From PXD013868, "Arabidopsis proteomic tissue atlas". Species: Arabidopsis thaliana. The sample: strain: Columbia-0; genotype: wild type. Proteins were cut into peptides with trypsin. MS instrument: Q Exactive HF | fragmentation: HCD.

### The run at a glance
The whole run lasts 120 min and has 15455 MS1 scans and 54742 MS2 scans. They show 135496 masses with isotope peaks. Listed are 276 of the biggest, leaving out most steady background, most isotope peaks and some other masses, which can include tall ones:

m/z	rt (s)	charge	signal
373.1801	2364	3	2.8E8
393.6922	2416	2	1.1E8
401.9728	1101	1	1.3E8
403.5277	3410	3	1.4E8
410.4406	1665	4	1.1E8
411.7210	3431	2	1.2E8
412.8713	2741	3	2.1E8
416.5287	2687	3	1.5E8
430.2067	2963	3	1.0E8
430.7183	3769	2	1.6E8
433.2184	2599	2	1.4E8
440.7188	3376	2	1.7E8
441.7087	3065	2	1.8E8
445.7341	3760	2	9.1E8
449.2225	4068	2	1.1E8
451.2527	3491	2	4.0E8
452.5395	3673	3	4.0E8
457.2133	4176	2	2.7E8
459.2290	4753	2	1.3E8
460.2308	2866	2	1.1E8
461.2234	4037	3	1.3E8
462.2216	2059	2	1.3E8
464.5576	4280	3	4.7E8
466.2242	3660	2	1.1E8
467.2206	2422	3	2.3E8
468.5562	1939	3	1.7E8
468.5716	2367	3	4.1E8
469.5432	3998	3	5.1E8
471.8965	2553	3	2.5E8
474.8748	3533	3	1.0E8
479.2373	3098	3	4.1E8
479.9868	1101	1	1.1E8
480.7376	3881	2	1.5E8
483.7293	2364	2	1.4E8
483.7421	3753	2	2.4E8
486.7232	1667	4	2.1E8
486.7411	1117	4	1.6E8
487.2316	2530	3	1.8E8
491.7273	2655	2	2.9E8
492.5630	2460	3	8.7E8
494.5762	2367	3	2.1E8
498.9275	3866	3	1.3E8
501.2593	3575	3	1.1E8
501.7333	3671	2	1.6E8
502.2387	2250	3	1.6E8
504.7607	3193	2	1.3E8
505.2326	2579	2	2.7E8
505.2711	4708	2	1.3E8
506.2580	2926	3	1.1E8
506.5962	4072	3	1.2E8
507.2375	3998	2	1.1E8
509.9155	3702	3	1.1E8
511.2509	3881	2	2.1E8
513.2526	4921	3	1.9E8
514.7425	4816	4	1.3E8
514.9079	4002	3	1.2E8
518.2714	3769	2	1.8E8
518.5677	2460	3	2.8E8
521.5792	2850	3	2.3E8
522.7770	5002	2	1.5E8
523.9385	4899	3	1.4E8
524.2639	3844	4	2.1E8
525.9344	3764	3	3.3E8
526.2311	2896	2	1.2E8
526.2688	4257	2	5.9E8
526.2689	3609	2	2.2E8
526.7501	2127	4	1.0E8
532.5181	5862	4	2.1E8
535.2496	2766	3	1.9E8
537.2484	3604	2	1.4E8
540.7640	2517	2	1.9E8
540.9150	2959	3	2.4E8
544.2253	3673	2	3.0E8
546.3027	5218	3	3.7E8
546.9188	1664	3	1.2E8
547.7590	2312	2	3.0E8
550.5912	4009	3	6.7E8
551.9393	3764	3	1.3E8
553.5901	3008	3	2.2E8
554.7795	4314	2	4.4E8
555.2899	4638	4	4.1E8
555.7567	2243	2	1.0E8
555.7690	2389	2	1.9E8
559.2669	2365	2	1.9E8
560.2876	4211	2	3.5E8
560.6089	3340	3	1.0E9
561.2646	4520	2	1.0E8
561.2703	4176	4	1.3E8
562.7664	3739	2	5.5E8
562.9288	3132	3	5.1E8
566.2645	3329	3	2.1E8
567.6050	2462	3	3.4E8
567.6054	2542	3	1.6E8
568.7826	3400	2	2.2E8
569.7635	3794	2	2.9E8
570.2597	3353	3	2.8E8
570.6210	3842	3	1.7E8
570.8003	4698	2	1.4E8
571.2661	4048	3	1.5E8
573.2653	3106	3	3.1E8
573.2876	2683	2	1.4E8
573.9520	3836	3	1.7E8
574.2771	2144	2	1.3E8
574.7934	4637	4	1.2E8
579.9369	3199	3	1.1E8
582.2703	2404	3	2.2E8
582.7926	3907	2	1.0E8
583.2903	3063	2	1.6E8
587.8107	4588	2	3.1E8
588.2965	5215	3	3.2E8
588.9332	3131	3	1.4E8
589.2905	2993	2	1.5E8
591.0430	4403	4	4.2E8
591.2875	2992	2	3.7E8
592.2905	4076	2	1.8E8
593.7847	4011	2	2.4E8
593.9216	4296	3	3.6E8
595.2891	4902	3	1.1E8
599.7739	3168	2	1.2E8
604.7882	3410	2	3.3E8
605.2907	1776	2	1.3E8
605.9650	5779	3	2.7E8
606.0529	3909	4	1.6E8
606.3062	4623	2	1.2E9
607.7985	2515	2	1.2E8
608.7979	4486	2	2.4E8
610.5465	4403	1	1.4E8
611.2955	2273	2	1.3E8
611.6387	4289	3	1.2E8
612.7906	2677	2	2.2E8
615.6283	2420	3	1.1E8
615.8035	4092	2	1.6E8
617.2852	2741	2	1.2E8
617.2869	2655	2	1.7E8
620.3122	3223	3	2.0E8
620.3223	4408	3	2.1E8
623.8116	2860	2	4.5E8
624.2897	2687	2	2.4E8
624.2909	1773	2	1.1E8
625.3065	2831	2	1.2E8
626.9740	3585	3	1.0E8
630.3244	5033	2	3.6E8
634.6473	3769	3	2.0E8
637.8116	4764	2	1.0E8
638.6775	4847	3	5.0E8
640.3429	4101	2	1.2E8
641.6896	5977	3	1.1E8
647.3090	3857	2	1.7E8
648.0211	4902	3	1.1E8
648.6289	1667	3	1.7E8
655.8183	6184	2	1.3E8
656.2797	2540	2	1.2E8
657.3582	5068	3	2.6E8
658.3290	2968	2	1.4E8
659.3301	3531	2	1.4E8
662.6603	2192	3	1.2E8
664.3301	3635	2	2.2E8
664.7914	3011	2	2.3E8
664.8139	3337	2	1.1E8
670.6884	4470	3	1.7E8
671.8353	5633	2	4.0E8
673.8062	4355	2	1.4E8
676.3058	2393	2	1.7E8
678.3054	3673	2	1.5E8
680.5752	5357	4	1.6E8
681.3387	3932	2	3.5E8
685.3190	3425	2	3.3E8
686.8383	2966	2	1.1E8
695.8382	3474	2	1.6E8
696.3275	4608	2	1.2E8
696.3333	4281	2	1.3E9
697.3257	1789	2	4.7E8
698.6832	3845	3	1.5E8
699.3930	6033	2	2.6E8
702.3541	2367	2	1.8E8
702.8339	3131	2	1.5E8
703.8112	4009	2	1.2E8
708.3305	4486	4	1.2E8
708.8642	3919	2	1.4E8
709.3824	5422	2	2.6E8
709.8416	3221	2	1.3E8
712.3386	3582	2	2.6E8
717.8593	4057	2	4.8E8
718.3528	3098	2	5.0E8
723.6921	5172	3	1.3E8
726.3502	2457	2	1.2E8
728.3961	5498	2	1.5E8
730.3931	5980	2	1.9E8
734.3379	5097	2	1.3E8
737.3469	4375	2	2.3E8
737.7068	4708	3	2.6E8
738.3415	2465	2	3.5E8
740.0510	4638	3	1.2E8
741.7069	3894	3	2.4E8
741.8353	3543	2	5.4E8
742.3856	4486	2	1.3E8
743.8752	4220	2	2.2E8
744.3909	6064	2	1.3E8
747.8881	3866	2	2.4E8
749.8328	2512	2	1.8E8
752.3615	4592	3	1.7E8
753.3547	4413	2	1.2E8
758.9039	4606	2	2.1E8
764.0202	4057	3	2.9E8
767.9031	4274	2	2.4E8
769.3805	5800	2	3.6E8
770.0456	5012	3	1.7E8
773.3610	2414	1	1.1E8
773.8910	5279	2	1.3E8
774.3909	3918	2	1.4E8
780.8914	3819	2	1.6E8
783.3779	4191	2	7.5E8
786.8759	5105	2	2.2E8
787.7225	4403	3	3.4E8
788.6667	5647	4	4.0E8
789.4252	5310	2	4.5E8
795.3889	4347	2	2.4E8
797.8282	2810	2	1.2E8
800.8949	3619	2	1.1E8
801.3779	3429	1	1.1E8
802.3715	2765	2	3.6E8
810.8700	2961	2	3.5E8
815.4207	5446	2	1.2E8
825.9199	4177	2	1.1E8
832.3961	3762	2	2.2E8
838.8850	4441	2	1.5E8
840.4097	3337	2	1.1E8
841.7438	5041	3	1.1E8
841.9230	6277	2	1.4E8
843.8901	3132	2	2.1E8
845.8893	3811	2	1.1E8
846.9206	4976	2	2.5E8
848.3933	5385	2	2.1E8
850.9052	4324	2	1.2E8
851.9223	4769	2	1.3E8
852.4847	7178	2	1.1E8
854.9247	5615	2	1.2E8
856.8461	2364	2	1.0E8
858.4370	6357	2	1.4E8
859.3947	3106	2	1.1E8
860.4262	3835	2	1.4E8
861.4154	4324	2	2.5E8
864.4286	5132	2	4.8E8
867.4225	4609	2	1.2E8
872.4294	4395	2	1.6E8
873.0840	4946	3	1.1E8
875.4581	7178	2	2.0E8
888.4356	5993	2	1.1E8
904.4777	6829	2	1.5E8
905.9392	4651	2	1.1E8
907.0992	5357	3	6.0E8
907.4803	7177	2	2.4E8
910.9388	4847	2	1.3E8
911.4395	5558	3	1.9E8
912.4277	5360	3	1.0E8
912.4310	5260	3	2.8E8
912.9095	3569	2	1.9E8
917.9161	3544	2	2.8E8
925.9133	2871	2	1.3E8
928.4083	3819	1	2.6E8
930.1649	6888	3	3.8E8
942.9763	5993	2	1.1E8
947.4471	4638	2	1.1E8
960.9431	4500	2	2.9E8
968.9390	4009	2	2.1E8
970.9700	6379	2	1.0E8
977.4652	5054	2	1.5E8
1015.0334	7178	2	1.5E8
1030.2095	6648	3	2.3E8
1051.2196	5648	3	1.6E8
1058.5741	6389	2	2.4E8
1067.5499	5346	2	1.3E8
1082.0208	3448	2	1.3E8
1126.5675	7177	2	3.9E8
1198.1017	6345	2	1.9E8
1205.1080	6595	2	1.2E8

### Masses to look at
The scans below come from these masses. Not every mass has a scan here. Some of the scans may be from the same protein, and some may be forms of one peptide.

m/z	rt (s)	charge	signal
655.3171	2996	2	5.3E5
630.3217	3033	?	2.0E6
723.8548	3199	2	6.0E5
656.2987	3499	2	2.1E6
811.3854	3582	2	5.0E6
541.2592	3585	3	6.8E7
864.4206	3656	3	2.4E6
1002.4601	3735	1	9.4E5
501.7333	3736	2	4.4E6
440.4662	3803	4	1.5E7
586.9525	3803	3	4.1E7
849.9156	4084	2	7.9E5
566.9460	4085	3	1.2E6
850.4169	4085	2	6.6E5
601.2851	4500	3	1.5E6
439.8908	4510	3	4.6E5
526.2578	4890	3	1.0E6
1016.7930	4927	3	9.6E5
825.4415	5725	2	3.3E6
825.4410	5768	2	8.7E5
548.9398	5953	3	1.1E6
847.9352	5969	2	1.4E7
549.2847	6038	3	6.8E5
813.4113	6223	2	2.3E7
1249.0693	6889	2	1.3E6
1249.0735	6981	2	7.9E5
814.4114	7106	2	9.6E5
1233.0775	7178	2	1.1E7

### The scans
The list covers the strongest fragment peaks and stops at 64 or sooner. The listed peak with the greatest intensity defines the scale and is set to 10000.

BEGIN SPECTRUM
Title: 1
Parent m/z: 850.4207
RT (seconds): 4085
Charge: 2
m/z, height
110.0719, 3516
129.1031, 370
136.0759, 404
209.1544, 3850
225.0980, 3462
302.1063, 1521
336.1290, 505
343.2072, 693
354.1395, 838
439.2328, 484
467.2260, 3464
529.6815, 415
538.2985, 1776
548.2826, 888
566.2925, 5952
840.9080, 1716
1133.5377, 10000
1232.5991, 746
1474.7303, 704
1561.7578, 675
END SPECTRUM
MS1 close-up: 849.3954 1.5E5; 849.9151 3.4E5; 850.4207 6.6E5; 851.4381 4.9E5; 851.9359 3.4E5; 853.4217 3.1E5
Annotation:
343.21,y3 +PAR
1133.54,y9
1232.60,y10 +V
1474.73,y12 +EL
1561.76,y13 +S
225.10,b2 +HS
354.14,b3 +E
467.23,b4 +L
566.29,b5 +V
336.13,b3-H2O
548.28,b5-H2O
439.23,a4
538.30,a5
840.91,precursor-H2O++
110.07,imm H
136.08,imm Y
Candidate: HSELVPWQYSEPAR via the M+1 peak, 0.90
From: Chaperone DnaJ-domain superfamily protein (SDJ3, Q0WQM3)

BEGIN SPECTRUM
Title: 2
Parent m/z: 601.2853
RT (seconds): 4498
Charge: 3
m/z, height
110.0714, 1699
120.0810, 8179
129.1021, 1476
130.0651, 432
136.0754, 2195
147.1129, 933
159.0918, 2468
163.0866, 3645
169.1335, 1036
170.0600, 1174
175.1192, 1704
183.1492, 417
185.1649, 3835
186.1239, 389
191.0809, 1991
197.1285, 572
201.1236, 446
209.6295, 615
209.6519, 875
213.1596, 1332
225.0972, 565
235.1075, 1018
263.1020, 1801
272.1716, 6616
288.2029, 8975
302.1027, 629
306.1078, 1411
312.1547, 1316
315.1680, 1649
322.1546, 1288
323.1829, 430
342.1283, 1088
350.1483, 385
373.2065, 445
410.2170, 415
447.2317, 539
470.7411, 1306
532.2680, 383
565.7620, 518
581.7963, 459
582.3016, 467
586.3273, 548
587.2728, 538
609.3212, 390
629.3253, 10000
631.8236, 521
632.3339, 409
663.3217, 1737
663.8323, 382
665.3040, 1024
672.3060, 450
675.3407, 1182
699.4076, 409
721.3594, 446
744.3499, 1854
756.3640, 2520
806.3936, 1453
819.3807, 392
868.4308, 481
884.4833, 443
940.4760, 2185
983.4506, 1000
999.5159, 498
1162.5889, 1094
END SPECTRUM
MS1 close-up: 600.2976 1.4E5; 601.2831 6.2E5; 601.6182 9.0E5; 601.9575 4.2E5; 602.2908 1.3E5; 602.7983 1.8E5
Annotation:
175.12,y1 +R
288.20,y2 +L
532.27,y4 +ED
629.33,y5 +P
315.17,y5++
744.35,y6 +D
940.48,y8 +PV
470.74,y8++
631.82,y11++ +HGK
675.34,y12++ +S
806.39,y14++ +DF
191.08,b1 +(+43.01)-F
306.11,b2 +D
587.27,b10++
163.09,a1
169.13,int(PV-CO)
186.12,int(GK)
197.13,int(PV)
225.10,int(SH)
235.11,int(FS)
263.10,int(DF)
312.15,int(PVD)
323.18,int(HGK)
342.13,int(DPE)
410.22,int(SHGK)
110.07,imm H
120.08,imm F
Candidate: (+43.01)-FDFSHGKPVDPEDLR, 0.85
From: Alanine--tRNA ligase (ALATS, P36428)

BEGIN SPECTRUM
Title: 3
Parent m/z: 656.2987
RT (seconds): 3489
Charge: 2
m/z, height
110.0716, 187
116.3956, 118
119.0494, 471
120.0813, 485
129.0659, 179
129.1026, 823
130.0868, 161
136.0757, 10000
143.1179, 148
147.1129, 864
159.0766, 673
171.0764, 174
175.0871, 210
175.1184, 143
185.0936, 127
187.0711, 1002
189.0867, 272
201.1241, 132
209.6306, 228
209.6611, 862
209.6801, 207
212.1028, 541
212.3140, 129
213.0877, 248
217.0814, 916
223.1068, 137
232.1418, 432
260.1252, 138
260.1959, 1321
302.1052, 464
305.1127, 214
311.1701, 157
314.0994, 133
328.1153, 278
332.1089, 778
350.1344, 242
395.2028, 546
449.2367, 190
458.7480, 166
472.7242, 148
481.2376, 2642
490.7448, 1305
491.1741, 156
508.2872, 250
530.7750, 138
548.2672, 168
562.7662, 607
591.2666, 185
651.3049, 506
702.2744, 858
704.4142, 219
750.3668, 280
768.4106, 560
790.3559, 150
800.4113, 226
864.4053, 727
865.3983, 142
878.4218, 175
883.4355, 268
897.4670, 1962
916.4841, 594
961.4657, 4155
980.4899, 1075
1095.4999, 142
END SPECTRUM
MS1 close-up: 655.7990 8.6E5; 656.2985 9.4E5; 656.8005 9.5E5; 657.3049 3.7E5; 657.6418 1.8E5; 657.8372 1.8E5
Annotation:
175.12,y1 +R
232.14,y2 +G
395.20,y3 +Y
508.29,y4 +I
768.41,y6 +IM(+15.99)
883.44,y7 +D
980.49,y8 +P
490.74,y8++
1095.50,y9 +D
548.27,y9++
217.08,b2 +TD
332.11,b3 +D
916.48,y8-CH4SO
458.75,y8-CH4SO++
314.10,b3-H2O
189.09,a2
185.09,int(DP-CO)
213.09,int(DP)
328.12,int(DDP)
136.08,imm Y
Candidate: TDDPDIM(+15.99)IYGR, 0.99
From: GTPase LSG1-2 (LSG1-2, Q9SJF1)

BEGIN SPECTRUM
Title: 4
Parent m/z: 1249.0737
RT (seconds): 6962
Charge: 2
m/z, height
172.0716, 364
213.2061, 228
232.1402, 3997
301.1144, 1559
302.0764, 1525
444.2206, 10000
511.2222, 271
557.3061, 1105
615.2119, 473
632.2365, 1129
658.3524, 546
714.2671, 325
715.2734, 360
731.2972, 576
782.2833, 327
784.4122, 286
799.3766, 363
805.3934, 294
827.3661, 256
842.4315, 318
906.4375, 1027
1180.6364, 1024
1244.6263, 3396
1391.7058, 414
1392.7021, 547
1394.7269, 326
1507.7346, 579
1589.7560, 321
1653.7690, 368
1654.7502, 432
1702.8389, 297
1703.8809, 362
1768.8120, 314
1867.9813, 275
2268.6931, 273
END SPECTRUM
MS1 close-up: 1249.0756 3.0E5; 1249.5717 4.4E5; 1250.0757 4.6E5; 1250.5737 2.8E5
Annotation:
232.14,y2 +GR
444.22,y4 +PD
557.31,y5 +L
658.35,y6 +T
805.39,y7 +M(+15.99)
906.44,y8 +T
1244.63,y11 +PQL
1391.71,y12 +F
1653.77,y14 +M(+15.99)D
172.07,b2 +GN
301.11,b3 +E
632.24,b6 +MAE
731.30,b7 +V
1180.64,y11-CH4SO
1589.76,y14-CH4SO
1702.84,y15-CH4SO
615.21,b6-NH3
714.27,b7-NH3
827.37,b8-NH3
1392.70,y12 M+1
Candidate: GNEMAEVLM(+15.99)DFPQLTM(+15.99)TLPDGR, 0.99
From: V-type proton ATPase catalytic subunit A (VHA-A, O23654)

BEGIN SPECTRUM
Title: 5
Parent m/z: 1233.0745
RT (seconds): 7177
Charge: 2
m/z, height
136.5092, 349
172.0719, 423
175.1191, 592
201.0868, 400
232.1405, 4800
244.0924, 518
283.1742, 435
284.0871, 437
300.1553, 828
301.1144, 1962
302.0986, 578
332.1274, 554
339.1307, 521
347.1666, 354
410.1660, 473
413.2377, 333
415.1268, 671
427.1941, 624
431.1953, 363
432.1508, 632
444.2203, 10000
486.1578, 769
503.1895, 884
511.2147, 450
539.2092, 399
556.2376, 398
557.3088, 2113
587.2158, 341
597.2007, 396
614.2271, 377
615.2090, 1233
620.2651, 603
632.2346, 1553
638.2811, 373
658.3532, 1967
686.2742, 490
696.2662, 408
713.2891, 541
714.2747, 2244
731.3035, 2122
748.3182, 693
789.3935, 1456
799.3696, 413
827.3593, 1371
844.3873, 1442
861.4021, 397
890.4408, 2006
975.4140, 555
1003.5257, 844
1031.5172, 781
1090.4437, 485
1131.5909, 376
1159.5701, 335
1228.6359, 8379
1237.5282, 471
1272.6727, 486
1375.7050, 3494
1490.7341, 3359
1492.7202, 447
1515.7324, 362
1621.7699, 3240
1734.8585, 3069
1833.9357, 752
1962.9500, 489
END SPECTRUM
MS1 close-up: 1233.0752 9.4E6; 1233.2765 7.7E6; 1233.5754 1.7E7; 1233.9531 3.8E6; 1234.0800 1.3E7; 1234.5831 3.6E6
Relative to scan 4, the neutral mass is about 32.00 Da lighter. Recurring here: scan 4's b2, b3, b6, b7, y2, y4, y5 and y6. Moved by the same mass: that scan's y14 to 1621.77.
Annotation:
175.12,y1 +R
232.14,y2 +G
347.17,y3 +D
444.22,y4 +P
557.31,y5 +L
658.35,y6 +T
789.39,y7 +M
890.44,y8 +T
1003.53,y9 +L
1131.59,y10 +Q
1228.64,y11 +P
1375.71,y12 +F
1490.73,y13 +D
1621.77,y14 +M
1734.86,y15 +L
1833.94,y16 +V
172.07,b2 +GN
301.11,b3 +E
432.15,b4 +M
503.19,b5 +A
632.23,b6 +E
731.30,b7 +V
844.39,b8 +L
1237.53,b11 +MDF
427.19,y4-NH3
284.09,b3-NH3
415.13,b4-NH3
614.23,b6-H2O
615.21,b6-NH3
713.29,b7-H2O
714.27,b7-NH3
827.36,b8-NH3
201.09,int(AE)
244.09,int(NE)
300.16,int(AEV)
332.13,int(EMA)
413.24,int(AEVL)
431.20,int(MAEV)
Candidate: GNEMAEVLMDFPQLTMTLPDGR, 0.99
From: V-type proton ATPase catalytic subunit A (VHA-A, O23654)
Probable co-eluting peptide: GLSALDAPGKPFC(+57.02)DPEATGALINELQGLIQTNDDR (3+), giving y5 620.27, y6 748.32, y7 861.40, y9 1031.52, y10 1159.57, y13 1515.73

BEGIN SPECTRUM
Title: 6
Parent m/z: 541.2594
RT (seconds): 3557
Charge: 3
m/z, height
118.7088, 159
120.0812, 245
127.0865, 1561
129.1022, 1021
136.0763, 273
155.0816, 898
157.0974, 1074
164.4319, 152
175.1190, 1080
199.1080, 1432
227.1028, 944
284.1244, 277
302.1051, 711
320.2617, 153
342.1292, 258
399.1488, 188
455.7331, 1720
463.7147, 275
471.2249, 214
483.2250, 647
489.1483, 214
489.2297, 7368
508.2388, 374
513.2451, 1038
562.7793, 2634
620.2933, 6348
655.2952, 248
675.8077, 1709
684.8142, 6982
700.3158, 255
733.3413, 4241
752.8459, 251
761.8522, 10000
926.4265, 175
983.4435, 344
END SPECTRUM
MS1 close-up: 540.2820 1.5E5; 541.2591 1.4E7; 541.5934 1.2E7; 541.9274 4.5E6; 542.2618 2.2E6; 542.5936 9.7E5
Annotation:
175.12,y1 +R
455.73,y7++
513.25,y8++ +D
562.78,y9++ +V
620.29,y10++ +D
684.81,y11++ +E
733.34,y12++ +P
489.23,y12+++
761.85,y13++ +G
508.24,y13+++
157.10,b2 +VG
675.81,y11-H2O++
752.85,y13-H2O++
129.10,a2
127.09,int(GP-CO)
155.08,int(GP)
199.11,int(PE-CO)
227.10,int(PE)
284.12,int(GPE)
342.13,int(PED)
399.15,int(GPED)
136.08,imm Y
Candidate: VGPEDVDRVDMAYR, 0.99
From: Alanine--tRNA ligase (ALATS, P36428)

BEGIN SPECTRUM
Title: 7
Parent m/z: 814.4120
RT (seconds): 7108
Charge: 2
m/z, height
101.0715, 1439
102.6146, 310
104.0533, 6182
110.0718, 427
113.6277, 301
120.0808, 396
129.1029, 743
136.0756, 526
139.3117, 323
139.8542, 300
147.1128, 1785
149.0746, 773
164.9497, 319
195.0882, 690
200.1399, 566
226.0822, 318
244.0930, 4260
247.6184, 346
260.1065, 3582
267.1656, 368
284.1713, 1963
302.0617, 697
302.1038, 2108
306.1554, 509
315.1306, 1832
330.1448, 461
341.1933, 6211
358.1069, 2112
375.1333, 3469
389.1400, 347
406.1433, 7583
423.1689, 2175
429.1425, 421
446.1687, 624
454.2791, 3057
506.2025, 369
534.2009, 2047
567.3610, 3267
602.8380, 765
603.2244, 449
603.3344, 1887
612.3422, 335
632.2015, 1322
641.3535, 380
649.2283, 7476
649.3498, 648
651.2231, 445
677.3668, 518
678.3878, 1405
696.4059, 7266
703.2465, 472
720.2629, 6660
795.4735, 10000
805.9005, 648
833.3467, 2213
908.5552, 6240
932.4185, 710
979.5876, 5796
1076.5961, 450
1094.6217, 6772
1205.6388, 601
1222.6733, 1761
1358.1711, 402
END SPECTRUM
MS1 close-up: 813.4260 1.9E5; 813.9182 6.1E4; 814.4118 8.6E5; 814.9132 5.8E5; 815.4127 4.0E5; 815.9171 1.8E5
Annotation:
147.11,y1 +K
284.17,y2 +H
341.19,y3 +G
454.28,y4 +L
567.36,y5 +L
696.41,y6 +E
795.47,y7 +V
908.56,y8 +L
979.59,y9 +A
1094.62,y10 +D
1222.67,y11 +Q
677.37,y12++ +M
406.14,b3 +(-17.03)-QYM
534.20,b4 +Q
649.23,b5 +D
720.26,b6 +A
833.35,b7 +L
932.42,b8 +V
129.10,y1-H2O
678.39,y6-H2O
602.84,y11-H2O++
603.33,y11-NH3++
632.20,b5-NH3
805.90,precursor-NH3++
195.09,int(GH)
244.09,int(QD)
260.11,int(MQ)
315.13,int(QDA)
375.13,int(MQD)
423.17,int(YMQ)
446.17,int(MQDA)
101.07,imm Q
104.05,imm M
110.07,imm H
136.08,imm Y
Candidate: (-17.03)-QYMQDALVELLGHK, 0.99
From: Hexokinase-like 1 protein (At1g47840, Q9FZG4)

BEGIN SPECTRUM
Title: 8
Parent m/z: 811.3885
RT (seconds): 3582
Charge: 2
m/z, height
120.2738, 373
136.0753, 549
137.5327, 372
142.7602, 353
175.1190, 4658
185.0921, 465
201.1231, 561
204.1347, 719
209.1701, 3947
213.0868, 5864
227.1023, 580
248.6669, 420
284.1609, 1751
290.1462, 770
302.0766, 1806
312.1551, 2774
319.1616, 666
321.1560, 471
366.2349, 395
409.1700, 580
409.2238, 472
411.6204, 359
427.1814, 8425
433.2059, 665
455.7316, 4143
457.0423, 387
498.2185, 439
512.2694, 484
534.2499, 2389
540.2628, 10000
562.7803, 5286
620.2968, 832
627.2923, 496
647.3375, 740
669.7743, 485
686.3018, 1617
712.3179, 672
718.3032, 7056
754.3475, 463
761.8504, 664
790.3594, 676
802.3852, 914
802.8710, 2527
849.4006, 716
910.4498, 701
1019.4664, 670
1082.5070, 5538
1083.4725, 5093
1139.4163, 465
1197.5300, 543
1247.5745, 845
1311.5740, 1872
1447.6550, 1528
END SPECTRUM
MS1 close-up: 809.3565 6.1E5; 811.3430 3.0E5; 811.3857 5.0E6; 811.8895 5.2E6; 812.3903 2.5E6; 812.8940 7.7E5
Same neutral mass as scan 6, in a different charge state and at about the same time. The peaks in common include scan 6's y1, y7++, y9++, y10++ and y13++.
Annotation:
175.12,y1 +R
409.22,y3 +AY
540.26,y4 +M
754.35,y6 +VD
910.45,y7 +R
455.73,y7++
562.78,y9++ +VD
620.30,y10++ +D
761.85,y13++ +GPE
498.22,b5
712.32,b7 +VD
1082.51,b10 +RVD
1447.66,b13 +MAY
321.16,y2-NH3
802.39,precursor-H2O++
802.87,precursor-NH3++
227.10,int(PE)
136.08,imm Y
Candidate: VGPEDVDRVDMAYR, 0.99
From: Alanine--tRNA ligase (ALATS, P36428)

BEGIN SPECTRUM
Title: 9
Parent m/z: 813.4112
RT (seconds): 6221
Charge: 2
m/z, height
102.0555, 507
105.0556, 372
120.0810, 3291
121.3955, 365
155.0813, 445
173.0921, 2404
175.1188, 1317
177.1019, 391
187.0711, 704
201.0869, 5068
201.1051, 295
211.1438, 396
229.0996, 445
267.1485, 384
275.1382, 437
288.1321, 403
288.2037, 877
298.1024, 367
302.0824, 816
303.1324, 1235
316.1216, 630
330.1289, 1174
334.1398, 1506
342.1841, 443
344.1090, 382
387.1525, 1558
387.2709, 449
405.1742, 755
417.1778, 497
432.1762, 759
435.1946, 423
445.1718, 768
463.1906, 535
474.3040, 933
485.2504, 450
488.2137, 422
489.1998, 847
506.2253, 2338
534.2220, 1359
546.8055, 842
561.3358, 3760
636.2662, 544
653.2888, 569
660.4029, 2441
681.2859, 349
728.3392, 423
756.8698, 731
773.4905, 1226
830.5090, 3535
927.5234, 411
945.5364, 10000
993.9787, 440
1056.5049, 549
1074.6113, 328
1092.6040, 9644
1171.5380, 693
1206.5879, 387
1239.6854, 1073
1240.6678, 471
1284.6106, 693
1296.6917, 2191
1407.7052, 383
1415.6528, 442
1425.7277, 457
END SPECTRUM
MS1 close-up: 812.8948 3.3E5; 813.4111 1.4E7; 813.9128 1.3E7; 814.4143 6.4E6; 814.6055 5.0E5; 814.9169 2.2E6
Annotation:
175.12,y1 +R
288.20,y2 +I
387.27,y3 +V
474.30,y4 +S
561.34,y5 +S
660.40,y6 +V
773.49,y7 +L
830.51,y8 +G
945.54,y9 +N(+0.98)
1092.60,y10 +F
546.81,y10++
1239.69,y11 +F
1296.69,y12 +G
1425.73,y13 +E
201.09,b2 +AE
330.13,b3 +E
387.15,b4 +G
534.22,b5 +F
681.29,b6 +F
927.52,y9-H2O
173.09,a2
506.23,a5
653.29,a6
187.07,int(EG)
334.14,int(EGF)
102.06,imm E
120.08,imm F
Candidate: AEEGFFN(+0.98)GLVSSVIR, 0.99
From: Alanine--tRNA ligase (ALATS, P36428)

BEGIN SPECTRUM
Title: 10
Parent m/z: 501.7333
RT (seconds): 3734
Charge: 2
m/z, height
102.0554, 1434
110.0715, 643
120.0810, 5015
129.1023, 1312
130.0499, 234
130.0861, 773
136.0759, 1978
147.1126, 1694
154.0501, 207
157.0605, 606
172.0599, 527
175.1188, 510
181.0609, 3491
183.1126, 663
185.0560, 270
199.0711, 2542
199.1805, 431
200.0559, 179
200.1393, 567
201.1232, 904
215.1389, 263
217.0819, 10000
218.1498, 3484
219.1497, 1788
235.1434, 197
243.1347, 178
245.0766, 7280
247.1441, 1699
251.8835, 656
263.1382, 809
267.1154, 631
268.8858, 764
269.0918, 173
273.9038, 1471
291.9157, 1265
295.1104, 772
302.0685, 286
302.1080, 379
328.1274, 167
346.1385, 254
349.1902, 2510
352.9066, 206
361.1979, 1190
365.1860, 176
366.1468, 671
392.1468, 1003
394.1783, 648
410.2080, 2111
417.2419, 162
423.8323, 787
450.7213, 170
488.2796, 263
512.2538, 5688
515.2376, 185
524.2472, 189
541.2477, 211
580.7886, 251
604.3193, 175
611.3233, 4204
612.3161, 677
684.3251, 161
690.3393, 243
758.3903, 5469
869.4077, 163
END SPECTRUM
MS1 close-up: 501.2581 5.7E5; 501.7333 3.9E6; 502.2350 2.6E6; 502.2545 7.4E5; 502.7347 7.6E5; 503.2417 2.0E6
Annotation:
147.11,y1 +K
218.15,y2 +A
349.19,y3 +M
512.25,y4 +Y
611.32,y5 +V
758.39,y6 +F
245.08,b2 +DE
392.15,b3 +F
129.10,y1-H2O
130.09,y1-NH3
200.14,y2-H2O
201.12,y2-NH3
217.08,a2
219.15,int(FV-CO)
235.14,int(VY-CO)
247.14,int(FV)
263.14,int(VY)
267.12,int(YM-CO)
295.11,int(YM)
366.15,int(YMA)
394.18,int(VYM)
410.21,int(FVY)
541.25,int(FVYM)
102.06,imm E
120.08,imm F
136.08,imm Y
Candidate: DEFVYMAK, 0.99
From: 14-3-3-like protein GF14 chi (GRF1, P42643)

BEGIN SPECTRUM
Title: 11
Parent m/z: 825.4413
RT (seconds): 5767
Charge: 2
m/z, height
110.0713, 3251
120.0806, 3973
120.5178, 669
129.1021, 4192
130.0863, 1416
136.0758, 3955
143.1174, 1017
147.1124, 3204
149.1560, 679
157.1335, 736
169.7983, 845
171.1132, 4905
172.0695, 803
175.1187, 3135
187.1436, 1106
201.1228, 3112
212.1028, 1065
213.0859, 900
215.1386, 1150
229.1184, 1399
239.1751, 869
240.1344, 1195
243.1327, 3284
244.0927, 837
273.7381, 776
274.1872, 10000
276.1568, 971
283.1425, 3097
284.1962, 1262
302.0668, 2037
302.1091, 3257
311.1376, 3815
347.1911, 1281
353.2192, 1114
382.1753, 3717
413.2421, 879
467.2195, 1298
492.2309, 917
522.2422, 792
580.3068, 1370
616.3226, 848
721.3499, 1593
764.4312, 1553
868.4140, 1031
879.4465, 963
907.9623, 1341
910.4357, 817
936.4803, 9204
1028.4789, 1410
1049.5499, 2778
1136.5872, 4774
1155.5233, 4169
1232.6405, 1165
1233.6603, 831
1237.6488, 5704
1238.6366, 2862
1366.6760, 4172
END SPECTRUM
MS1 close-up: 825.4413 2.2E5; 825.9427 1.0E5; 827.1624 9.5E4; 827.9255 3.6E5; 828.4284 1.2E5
Annotation:
175.12,y1 +R
467.22,y3 +YE
580.31,y4 +L
764.43,y6 +AL
879.45,y7 +D
936.48,y8 +G
1049.55,y9 +I
1136.59,y10 +S
1237.65,y11 +T
1366.68,y12 +E
171.11,b2 +VA
284.20,b3 +I
413.24,b4 +E
143.12,a2
244.09,int(GDA)
136.08,imm Y
Candidate: VAIETSIGDALLYER, 0.99
From: UPF0725 protein At1g23960 (At1g23960, Q8RXM6)

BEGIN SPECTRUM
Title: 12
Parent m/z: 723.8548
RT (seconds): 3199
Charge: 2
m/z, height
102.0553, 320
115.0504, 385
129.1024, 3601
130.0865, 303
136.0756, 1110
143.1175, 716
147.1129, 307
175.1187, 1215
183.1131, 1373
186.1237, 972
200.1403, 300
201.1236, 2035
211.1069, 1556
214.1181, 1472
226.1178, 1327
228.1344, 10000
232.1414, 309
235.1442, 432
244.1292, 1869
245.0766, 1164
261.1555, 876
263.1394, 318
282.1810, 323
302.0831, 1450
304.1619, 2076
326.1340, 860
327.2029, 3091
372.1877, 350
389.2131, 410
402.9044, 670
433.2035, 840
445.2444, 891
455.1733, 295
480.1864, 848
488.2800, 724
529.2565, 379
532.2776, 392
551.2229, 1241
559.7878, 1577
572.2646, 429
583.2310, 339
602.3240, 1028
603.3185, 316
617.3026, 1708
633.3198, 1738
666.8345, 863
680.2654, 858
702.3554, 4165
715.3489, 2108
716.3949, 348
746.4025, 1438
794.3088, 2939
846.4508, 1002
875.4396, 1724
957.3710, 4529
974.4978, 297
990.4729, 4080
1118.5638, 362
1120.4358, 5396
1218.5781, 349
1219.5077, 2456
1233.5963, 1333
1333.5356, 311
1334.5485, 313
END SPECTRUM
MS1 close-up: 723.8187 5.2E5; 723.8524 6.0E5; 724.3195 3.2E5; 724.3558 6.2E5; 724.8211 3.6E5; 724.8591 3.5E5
Annotation:
175.12,y1 +R
304.16,y2 +E
433.20,y3 +E
532.28,y4 +V
633.32,y5 +T
746.40,y6 +L
875.44,y7 +E
990.47,y8 +D
1118.56,y9 +K
559.79,y9++
1233.60,y10 +D
617.30,y10++
666.83,y11++ +V
115.05,b1 +(+43.01)-A
214.12,b2 +V
572.26,b5 +DKD
186.12,a2
715.35,precursor-NH3++
102.06,imm E
Candidate: (+43.01)-AVDKDELTVEER, 0.85
From: 14-3-3-like protein GF14 chi (GRF1, P42643) (or a close relative)

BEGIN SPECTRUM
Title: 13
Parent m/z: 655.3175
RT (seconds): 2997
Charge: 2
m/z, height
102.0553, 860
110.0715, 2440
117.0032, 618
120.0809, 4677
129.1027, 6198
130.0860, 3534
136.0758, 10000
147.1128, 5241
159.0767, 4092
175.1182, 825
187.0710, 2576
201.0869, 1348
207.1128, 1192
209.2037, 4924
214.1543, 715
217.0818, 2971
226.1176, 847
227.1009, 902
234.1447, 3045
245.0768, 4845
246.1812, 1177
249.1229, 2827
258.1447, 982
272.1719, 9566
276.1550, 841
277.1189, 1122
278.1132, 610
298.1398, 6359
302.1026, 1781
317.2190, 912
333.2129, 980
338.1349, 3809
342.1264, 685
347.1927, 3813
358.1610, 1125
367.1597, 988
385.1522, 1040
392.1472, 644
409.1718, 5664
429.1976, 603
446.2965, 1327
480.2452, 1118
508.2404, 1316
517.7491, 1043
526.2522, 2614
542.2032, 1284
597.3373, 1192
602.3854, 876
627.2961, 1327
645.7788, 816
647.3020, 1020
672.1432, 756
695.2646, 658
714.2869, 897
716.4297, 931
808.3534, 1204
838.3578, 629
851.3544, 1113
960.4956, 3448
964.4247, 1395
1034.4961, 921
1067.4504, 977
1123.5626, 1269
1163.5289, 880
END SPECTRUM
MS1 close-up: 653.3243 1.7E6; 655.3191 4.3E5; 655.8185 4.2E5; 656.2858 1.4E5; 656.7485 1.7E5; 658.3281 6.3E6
Annotation:
147.11,y1 +K
234.14,y2 +S
333.21,y3 +V
446.30,y4 +L
602.39,y6 +GV
716.43,y7 +N
960.50,y9 +DE
1123.56,y10 +Y
187.07,b2 +DA
1163.53,b11
129.10,y1-H2O
130.09,y1-NH3
159.08,a2
102.06,imm E
136.08,imm Y
Candidate: DAYDENGVLVSK, 0.99
From: At4g08940 (At4g08940, Q6NQB8)

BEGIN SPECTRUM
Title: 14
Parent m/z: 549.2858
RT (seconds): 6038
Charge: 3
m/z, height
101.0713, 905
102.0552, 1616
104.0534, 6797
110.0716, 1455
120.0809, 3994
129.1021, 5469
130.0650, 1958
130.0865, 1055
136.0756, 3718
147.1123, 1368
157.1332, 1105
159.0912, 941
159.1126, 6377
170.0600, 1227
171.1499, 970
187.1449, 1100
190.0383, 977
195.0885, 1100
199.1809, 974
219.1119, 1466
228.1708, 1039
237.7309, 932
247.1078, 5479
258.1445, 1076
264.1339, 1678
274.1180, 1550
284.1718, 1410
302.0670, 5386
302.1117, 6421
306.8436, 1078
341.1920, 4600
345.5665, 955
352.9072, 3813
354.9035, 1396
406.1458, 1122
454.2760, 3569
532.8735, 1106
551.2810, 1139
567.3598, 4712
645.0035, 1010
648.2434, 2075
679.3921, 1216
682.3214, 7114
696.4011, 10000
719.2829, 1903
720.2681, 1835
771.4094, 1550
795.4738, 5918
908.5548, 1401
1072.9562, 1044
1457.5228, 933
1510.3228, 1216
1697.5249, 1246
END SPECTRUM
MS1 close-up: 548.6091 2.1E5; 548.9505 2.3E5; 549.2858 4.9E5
Annotation:
147.11,y1 +K
284.17,y2 +H
341.19,y3 +G
454.28,y4 +L
567.36,y5 +L
696.40,y6 +E
795.47,y7 +V
908.55,y8 +L
129.10,y1-H2O
130.09,y1-NH3
274.12,b2-H2O
406.15,b3-NH3
648.24,b5-H2O
719.28,b6-H2O
720.27,b6-NH3
101.07,a1
264.13,a2
195.09,int(GH)
102.06,imm E
104.05,imm M
110.07,imm H
136.08,imm Y
Candidate: QYMQDALVELLGHK via the M+1 peak, 0.99
From: Hexokinase-like 1 protein (At1g47840, Q9FZG4)

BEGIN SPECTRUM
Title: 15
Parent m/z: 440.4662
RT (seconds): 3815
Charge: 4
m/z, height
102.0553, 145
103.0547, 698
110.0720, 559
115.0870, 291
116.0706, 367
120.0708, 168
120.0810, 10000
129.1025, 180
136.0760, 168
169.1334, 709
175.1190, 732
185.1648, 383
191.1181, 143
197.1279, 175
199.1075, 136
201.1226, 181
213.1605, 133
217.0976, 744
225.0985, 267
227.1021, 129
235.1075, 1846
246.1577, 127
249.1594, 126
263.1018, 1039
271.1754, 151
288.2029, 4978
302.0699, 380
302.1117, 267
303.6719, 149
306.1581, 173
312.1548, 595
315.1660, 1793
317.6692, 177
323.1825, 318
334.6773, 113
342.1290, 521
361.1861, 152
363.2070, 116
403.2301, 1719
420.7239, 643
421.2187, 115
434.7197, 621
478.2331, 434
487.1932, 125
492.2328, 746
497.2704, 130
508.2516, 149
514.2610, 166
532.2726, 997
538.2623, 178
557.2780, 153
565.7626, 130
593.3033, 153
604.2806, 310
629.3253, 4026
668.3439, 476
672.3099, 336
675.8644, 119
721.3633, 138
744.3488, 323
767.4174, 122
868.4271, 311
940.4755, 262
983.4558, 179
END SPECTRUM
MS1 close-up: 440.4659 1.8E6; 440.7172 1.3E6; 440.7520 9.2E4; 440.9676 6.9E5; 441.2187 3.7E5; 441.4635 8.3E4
Against scan 2, this peptide measures about 43.00 Da lighter. Recurring here: that scan's y1, y2, y4, y5, y5++, y6 and y8. Moved by the same mass, divided by the ion's charge: that scan's b2 to 263.10, b10++ to 565.76.
Annotation:
175.12,y1 +R
288.20,y2 +L
403.23,y3 +D
532.27,y4 +E
629.33,y5 +P
315.17,y5++
744.35,y6 +D
940.48,y8 +PV
263.10,b2 +FD
508.25,b9++
565.76,b10++ +D
271.18,y2-NH3
514.26,y4-H2O
306.16,y5-H2O++
235.11,a2
169.13,int(PV-CO)
197.13,int(PV)
199.11,int(PE-CO)
225.10,int(SH)
227.10,int(PE)
312.15,int(PVD)
323.18,int(HGK)
342.13,int(DPE)
487.19,int(DFSH)
102.06,imm E
110.07,imm H
120.08,imm F
Candidate: FDFSHGKPVDPEDLR, 0.99
From: Alanine--tRNA ligase (ALATS, P36428)

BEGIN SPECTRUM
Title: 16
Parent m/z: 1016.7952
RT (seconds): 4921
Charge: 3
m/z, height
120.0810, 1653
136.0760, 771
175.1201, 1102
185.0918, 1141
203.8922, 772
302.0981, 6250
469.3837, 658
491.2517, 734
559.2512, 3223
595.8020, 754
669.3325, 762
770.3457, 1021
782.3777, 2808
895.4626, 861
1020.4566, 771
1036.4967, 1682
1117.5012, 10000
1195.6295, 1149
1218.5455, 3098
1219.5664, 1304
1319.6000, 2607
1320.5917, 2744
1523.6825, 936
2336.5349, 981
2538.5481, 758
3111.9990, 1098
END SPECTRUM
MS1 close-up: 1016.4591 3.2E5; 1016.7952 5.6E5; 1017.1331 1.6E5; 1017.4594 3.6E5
Annotation:
175.12,y1 +R
770.35,y6
1020.46,y8 +SY
1117.50,y9 +P
559.25,y9++
1218.55,y10 +T
1319.60,y11 +T
1523.68,y13 +GF
1036.50,b9
1219.57,b11-H2O
185.09,int(PS)
120.08,imm F
136.08,imm Y
Candidate: KATSYQEEVNSSEAGFTTPSYDMFTTR via the M+1 peak, 0.90
From: Two-component response regulator ARR1 (ARR1, Q940D0)

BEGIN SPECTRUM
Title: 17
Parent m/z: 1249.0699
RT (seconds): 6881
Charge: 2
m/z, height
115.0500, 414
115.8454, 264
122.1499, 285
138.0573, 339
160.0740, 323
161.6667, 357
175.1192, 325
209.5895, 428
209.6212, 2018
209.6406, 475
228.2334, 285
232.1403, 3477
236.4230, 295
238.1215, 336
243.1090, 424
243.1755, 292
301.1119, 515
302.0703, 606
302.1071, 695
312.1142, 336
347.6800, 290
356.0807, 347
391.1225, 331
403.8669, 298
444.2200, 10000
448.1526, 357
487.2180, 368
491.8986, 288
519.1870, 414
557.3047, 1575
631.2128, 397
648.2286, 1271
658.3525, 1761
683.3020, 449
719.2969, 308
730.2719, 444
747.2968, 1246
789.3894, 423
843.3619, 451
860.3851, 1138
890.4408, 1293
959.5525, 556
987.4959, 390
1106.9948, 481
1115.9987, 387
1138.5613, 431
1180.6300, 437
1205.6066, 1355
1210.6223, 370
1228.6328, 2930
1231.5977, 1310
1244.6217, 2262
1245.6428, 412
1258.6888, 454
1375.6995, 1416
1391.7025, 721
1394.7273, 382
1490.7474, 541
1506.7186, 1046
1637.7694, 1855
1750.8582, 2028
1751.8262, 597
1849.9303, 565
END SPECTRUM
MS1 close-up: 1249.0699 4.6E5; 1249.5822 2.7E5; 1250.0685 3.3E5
The same precursor as scan 4. A modification may sit on another residue here, which would move the fragments between the two sites. Recurring here: that scan's b3, y2, y4, y5 and y6.
Annotation:
175.12,y1 +R
232.14,y2 +G
444.22,y4 +PD
557.30,y5 +L
658.35,y6 +T
789.39,y7 +M
890.44,y8 +T
1228.63,y11 +PQL
1375.70,y12 +F
1490.75,y13 +D
1637.77,y14 +M(+15.99)
1750.86,y15 +L
1849.93,y16 +V
301.11,b3 +GNE
448.15,b4 +M(+15.99)
519.19,b5 +A
648.23,b6 +E
747.30,b7 +V
860.39,b8 +L
1210.62,y11-H2O
631.21,b6-NH3
683.30,b7-CH4SO
730.27,b7-NH3
843.36,b8-NH3
Candidate: GNEM(+15.99)AEVLM(+15.99)DFPQLTMTLPDGR, 0.99
From: V-type proton ATPase catalytic subunit A (VHA-A, O23654)

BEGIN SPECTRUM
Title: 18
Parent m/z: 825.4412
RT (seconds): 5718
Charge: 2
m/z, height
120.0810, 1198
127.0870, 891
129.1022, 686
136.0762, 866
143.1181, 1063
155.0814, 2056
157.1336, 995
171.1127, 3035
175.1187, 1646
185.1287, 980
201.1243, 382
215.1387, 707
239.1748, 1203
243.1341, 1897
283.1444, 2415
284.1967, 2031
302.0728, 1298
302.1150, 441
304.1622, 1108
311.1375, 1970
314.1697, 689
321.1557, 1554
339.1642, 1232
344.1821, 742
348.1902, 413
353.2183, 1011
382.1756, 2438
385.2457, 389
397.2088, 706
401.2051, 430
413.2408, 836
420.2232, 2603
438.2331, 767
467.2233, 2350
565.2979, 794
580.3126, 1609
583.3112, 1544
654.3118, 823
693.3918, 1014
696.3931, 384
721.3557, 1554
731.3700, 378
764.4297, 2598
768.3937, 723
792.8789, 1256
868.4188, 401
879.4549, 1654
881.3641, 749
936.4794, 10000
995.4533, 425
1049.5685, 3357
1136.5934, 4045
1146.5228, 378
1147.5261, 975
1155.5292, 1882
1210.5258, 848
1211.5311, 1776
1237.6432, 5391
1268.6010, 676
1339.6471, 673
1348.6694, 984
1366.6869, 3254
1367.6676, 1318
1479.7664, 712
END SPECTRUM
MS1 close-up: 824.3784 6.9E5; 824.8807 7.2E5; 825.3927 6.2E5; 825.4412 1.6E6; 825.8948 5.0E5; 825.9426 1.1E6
The same precursor as scan 11. Shared peaks include that scan's y4, y6, y7, y8, y9, y10, y11 and y12.
Annotation:
175.12,y1 +R
304.16,y2 +E
467.22,y3 +Y
580.31,y4 +L
693.39,y5 +L
764.43,y6 +A
879.45,y7 +D
936.48,y8 +G
1049.57,y9 +I
1136.59,y10 +S
1237.64,y11 +T
1366.69,y12 +E
1479.77,y13 +I
171.11,b2 +VA
284.20,b3 +I
413.24,b4 +E
1348.67,y12-H2O
583.31,b6-H2O
696.39,b7-H2O
143.12,a2
385.25,a4
157.13,int(AI-CO)
185.13,int(AI)
201.12,int(SI)
215.14,int(IE-CO)
243.13,int(IE)
314.17,int(AIE)
344.18,int(IET)
136.08,imm Y
Candidate: VAIETSIGDALLYER, 0.99
From: UPF0725 protein At1g23960 (At1g23960, Q8RXM6)
Probable co-eluting peptide: FYAISAEFPEFSNK (2+), giving b2 311.14, y3 348.19, b3 382.18, y6 721.36, y7 868.42, b10 1155.53, y12 1339.65

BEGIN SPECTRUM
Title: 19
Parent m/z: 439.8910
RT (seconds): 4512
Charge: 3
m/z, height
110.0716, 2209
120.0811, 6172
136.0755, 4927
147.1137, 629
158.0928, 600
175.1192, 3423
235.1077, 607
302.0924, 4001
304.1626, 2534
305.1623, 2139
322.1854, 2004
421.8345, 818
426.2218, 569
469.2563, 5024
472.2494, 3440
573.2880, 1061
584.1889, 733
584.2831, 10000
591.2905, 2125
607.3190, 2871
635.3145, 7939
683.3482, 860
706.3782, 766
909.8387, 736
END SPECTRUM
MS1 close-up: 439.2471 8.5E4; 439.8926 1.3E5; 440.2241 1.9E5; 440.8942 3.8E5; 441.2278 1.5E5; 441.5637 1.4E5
Annotation:
175.12,y1 +R
322.19,y2 +F
469.26,y3 +F
584.28,y4 +D
683.35,y5 +V
472.25,b4
635.31,b5 +Y
158.09,y1-NH3
305.16,y2-NH3
120.08,b2-NH3++
607.32,a5
136.08,imm Y
Candidate: VRDTYVDFFR, 0.99
From: Alanine--tRNA ligase (ALATS, P36428)

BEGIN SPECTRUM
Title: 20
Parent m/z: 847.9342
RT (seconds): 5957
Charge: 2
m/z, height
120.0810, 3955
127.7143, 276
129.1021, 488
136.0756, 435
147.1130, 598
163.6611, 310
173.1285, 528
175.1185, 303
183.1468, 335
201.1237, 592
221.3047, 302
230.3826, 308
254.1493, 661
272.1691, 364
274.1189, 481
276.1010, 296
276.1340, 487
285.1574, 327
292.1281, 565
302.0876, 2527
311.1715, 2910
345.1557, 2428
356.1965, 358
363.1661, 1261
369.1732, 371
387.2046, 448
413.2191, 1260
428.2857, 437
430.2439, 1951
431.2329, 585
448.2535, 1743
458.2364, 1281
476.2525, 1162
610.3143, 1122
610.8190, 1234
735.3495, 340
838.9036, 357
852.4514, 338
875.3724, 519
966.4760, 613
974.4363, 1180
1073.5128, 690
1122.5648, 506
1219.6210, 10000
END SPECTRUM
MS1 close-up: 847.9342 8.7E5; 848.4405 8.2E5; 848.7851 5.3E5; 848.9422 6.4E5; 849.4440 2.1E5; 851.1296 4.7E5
Annotation:
147.11,y1 +K
966.48,y8
1122.56,y10 +GV
1219.62,y11 +P
610.31,y11++
276.13,b3 +AGF
363.17,b4 +S
476.25,b5 +L
129.10,y1-H2O
735.35,y6-NH3
345.16,b4-H2O
458.24,b5-H2O
448.25,a5
173.13,int(SL-CO)
201.12,int(SL)
254.15,int(PGV)
274.12,int(GFS-H2O)
292.13,int(GFS)
120.08,imm F
136.08,imm Y
610.82,y11++ M+1
Candidate: AGFSLPGVDVDEYVVK, 0.90
From: Putative methyltransferase At1g22800, mitochondrial (At1g22800, O80543)

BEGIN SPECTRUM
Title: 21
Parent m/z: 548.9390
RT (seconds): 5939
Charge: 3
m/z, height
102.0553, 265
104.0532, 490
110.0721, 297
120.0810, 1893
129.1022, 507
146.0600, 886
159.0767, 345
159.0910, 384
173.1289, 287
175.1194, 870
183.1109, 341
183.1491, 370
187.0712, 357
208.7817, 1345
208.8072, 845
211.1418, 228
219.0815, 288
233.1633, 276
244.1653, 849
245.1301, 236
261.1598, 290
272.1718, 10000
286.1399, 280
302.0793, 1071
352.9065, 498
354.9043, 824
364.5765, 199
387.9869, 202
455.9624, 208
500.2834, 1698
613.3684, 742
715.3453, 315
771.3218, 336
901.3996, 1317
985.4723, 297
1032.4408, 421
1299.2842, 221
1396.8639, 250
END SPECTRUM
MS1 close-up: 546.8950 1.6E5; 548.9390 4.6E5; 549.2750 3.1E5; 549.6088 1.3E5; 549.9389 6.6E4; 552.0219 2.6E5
Annotation:
175.12,y1 +R
272.17,y2 +P
500.28,y4 +LD
613.37,y5 +I
187.07,b2 +GE
901.40,b8
1032.44,b9 +M
159.08,a2
245.13,int(MI)
286.14,int(DAV)
102.06,imm E
104.05,imm M
159.09,imm W
Candidate: GEWKDAVDMILDPR, 0.90
From: TRUD domain-containing protein (AN1_LOCUS11774, A0A654F5B2)

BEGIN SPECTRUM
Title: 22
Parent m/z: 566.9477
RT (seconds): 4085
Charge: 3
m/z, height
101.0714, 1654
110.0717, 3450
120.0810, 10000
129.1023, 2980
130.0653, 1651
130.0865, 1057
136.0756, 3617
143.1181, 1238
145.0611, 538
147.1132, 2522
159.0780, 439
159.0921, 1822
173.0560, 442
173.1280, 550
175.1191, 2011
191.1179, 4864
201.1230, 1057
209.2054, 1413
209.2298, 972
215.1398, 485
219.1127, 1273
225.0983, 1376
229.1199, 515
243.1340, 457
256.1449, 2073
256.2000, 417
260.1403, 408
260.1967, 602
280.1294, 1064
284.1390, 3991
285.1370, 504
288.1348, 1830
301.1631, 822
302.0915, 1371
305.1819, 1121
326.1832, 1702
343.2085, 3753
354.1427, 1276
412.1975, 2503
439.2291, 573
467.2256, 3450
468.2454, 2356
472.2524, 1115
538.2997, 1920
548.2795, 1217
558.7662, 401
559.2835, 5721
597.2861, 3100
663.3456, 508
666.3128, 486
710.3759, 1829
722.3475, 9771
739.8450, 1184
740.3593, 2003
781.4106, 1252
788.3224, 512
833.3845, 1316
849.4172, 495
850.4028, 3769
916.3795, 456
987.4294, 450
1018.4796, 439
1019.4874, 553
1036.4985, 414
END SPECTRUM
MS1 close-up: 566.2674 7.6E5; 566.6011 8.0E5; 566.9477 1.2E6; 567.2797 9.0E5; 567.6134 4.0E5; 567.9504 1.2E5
Annotation:
175.12,y1 +R
343.21,y3 +PA
472.25,y4 +E
559.28,y5 +S
722.35,y6 +Y
850.40,y7 +Q
225.10,b2 +HS
354.14,b3 +E
467.23,b4 +L
663.35,b6 +VP
326.18,y3-NH3
833.38,y7-NH3
1018.48,y8-H2O
548.28,b5-H2O
439.23,a4
215.14,int(EL-CO)
243.13,int(EL)
256.14,int(PW-CO)
284.14,int(PW)
412.20,int(PWQ)
101.07,imm Q
110.07,imm H
136.08,imm Y
159.09,imm W
1019.49,y8-H2O M+1
Candidate: HSELVPWQYSEPAR, 0.99
From: Chaperone DnaJ-domain superfamily protein (SDJ3, Q0WQM3)

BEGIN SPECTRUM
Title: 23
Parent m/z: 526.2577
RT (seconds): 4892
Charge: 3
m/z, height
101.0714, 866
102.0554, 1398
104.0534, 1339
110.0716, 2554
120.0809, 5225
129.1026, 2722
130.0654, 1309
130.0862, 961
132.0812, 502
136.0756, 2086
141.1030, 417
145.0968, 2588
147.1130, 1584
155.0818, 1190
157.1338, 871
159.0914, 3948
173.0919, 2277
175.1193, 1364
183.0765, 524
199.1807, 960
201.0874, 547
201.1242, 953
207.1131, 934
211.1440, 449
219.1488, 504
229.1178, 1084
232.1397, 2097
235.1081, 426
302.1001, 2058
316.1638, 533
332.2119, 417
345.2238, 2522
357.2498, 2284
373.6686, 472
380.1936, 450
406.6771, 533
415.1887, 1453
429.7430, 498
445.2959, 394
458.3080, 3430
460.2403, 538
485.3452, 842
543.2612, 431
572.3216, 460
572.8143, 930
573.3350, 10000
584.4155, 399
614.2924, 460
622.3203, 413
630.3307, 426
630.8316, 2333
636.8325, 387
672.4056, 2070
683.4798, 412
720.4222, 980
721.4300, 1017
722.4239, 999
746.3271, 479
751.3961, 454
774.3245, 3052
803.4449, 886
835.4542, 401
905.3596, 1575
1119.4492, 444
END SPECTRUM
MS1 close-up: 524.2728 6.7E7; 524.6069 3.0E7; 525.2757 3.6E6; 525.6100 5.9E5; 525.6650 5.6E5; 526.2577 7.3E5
Annotation:
175.12,y1 +R
232.14,y2 +G
345.22,y3 +L
458.31,y4 +L
573.34,y5 +D
672.41,y6 +V
803.44,y7 +M
380.19,b3 +IEH
543.26,b4 +Y
614.29,b5 +A
774.32,b6 +C(+57.02)
905.36,b7 +M
1119.45,b9 +VD
746.33,a6
102.06,imm E
104.05,imm M
110.07,imm H
136.08,imm Y
Candidate: IEHYAC(+57.02)MVDLLGR, 0.80; alternatively LEHYAC(+57.02)MVDLLGR, 0.20
Mass alone cannot separate the I and L versions.
From: Pentatricopeptide repeat-containing protein At5g59600 (PCMP-E1, Q9FGR2) (or a close relative)
Probable co-eluting peptide: TAAYGHFGRDDADFTWEVVKPLK (5+), giving y1 147.11, b2 173.09, y3 357.25, y4 485.35, y5 584.42, y6 683.48

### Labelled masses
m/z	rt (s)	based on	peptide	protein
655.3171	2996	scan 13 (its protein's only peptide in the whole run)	DAYDENGVLVSK	At4g08940 (Q6NQB8) (rests on one peptide)
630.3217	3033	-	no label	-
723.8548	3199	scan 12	(+43.01)-AVDKDELTVEER	GRF1 (or a close relative)
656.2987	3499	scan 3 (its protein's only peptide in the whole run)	TDDPDIM(+15.99)IYGR	LSG1-2 (rests on one peptide)
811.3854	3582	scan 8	VGPEDVDRVDMAYR	ALATS
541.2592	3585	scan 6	VGPEDVDRVDMAYR	ALATS
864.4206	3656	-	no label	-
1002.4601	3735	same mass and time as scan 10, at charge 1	DEFVYMAK	GRF1
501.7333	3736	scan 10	DEFVYMAK	GRF1
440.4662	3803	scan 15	FDFSHGKPVDPEDLR	ALATS
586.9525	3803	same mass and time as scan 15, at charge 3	FDFSHGKPVDPEDLR	ALATS
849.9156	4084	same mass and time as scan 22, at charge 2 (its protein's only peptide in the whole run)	HSELVPWQYSEPAR	SDJ3 (rests on one peptide)
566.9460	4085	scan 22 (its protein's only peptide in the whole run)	HSELVPWQYSEPAR	SDJ3 (rests on one peptide)
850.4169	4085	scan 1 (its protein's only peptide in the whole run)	HSELVPWQYSEPAR via the M+1 peak	SDJ3 (rests on one peptide)
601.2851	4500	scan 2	(+43.01)-FDFSHGKPVDPEDLR	ALATS
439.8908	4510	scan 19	VRDTYVDFFR	ALATS
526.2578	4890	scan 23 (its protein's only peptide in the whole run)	IEHYAC(+57.02)MVDLLGR (I or L uncertain)	PCMP-E1 (or a close relative) (rests on one peptide)
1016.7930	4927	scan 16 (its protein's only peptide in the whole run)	KATSYQEEVNSSEAGFTTPSYDMFTTR via the M+1 peak	ARR1 (rests on one peptide)
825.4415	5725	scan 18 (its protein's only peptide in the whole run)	VAIETSIGDALLYER	At1g23960 (rests on one peptide)
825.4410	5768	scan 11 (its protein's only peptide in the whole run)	VAIETSIGDALLYER	At1g23960 (rests on one peptide)
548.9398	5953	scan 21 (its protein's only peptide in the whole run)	GEWKDAVDMILDPR	TRUD domain-containing protein (A0A654F5B2) (rests on one peptide)
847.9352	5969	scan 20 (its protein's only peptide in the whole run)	AGFSLPGVDVDEYVVK	At1g22800 (rests on one peptide)
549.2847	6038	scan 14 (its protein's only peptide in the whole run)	QYMQDALVELLGHK via the M+1 peak	At1g47840 (rests on one peptide)
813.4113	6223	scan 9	AEEGFFN(+0.98)GLVSSVIR	ALATS
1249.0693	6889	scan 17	GNEM(+15.99)AEVLM(+15.99)DFPQLTMTLPDGR	VHA-A
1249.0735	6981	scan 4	GNEMAEVLM(+15.99)DFPQLTM(+15.99)TLPDGR	VHA-A
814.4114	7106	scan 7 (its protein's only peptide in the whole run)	(-17.03)-QYMQDALVELLGHK	At1g47840 (rests on one peptide)
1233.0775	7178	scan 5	GNEMAEVLMDFPQLTMTLPDGR	VHA-A

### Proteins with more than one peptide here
- Scans 2, 6, 8, 9, 15 and 19: 4 peptides of Alanine--tRNA ligase (ALATS, P36428). These scans cover residues 64-73, 336-349, 394-408 and 678-692 of its 1003 residues.
- Scans 10 and 12: 2 peptides of 14-3-3-like protein GF14 chi (GRF1, P42643). These scans cover residues 11-18 and 39-50 of its 267 residues. 1 of the peptides could also come from a close relative.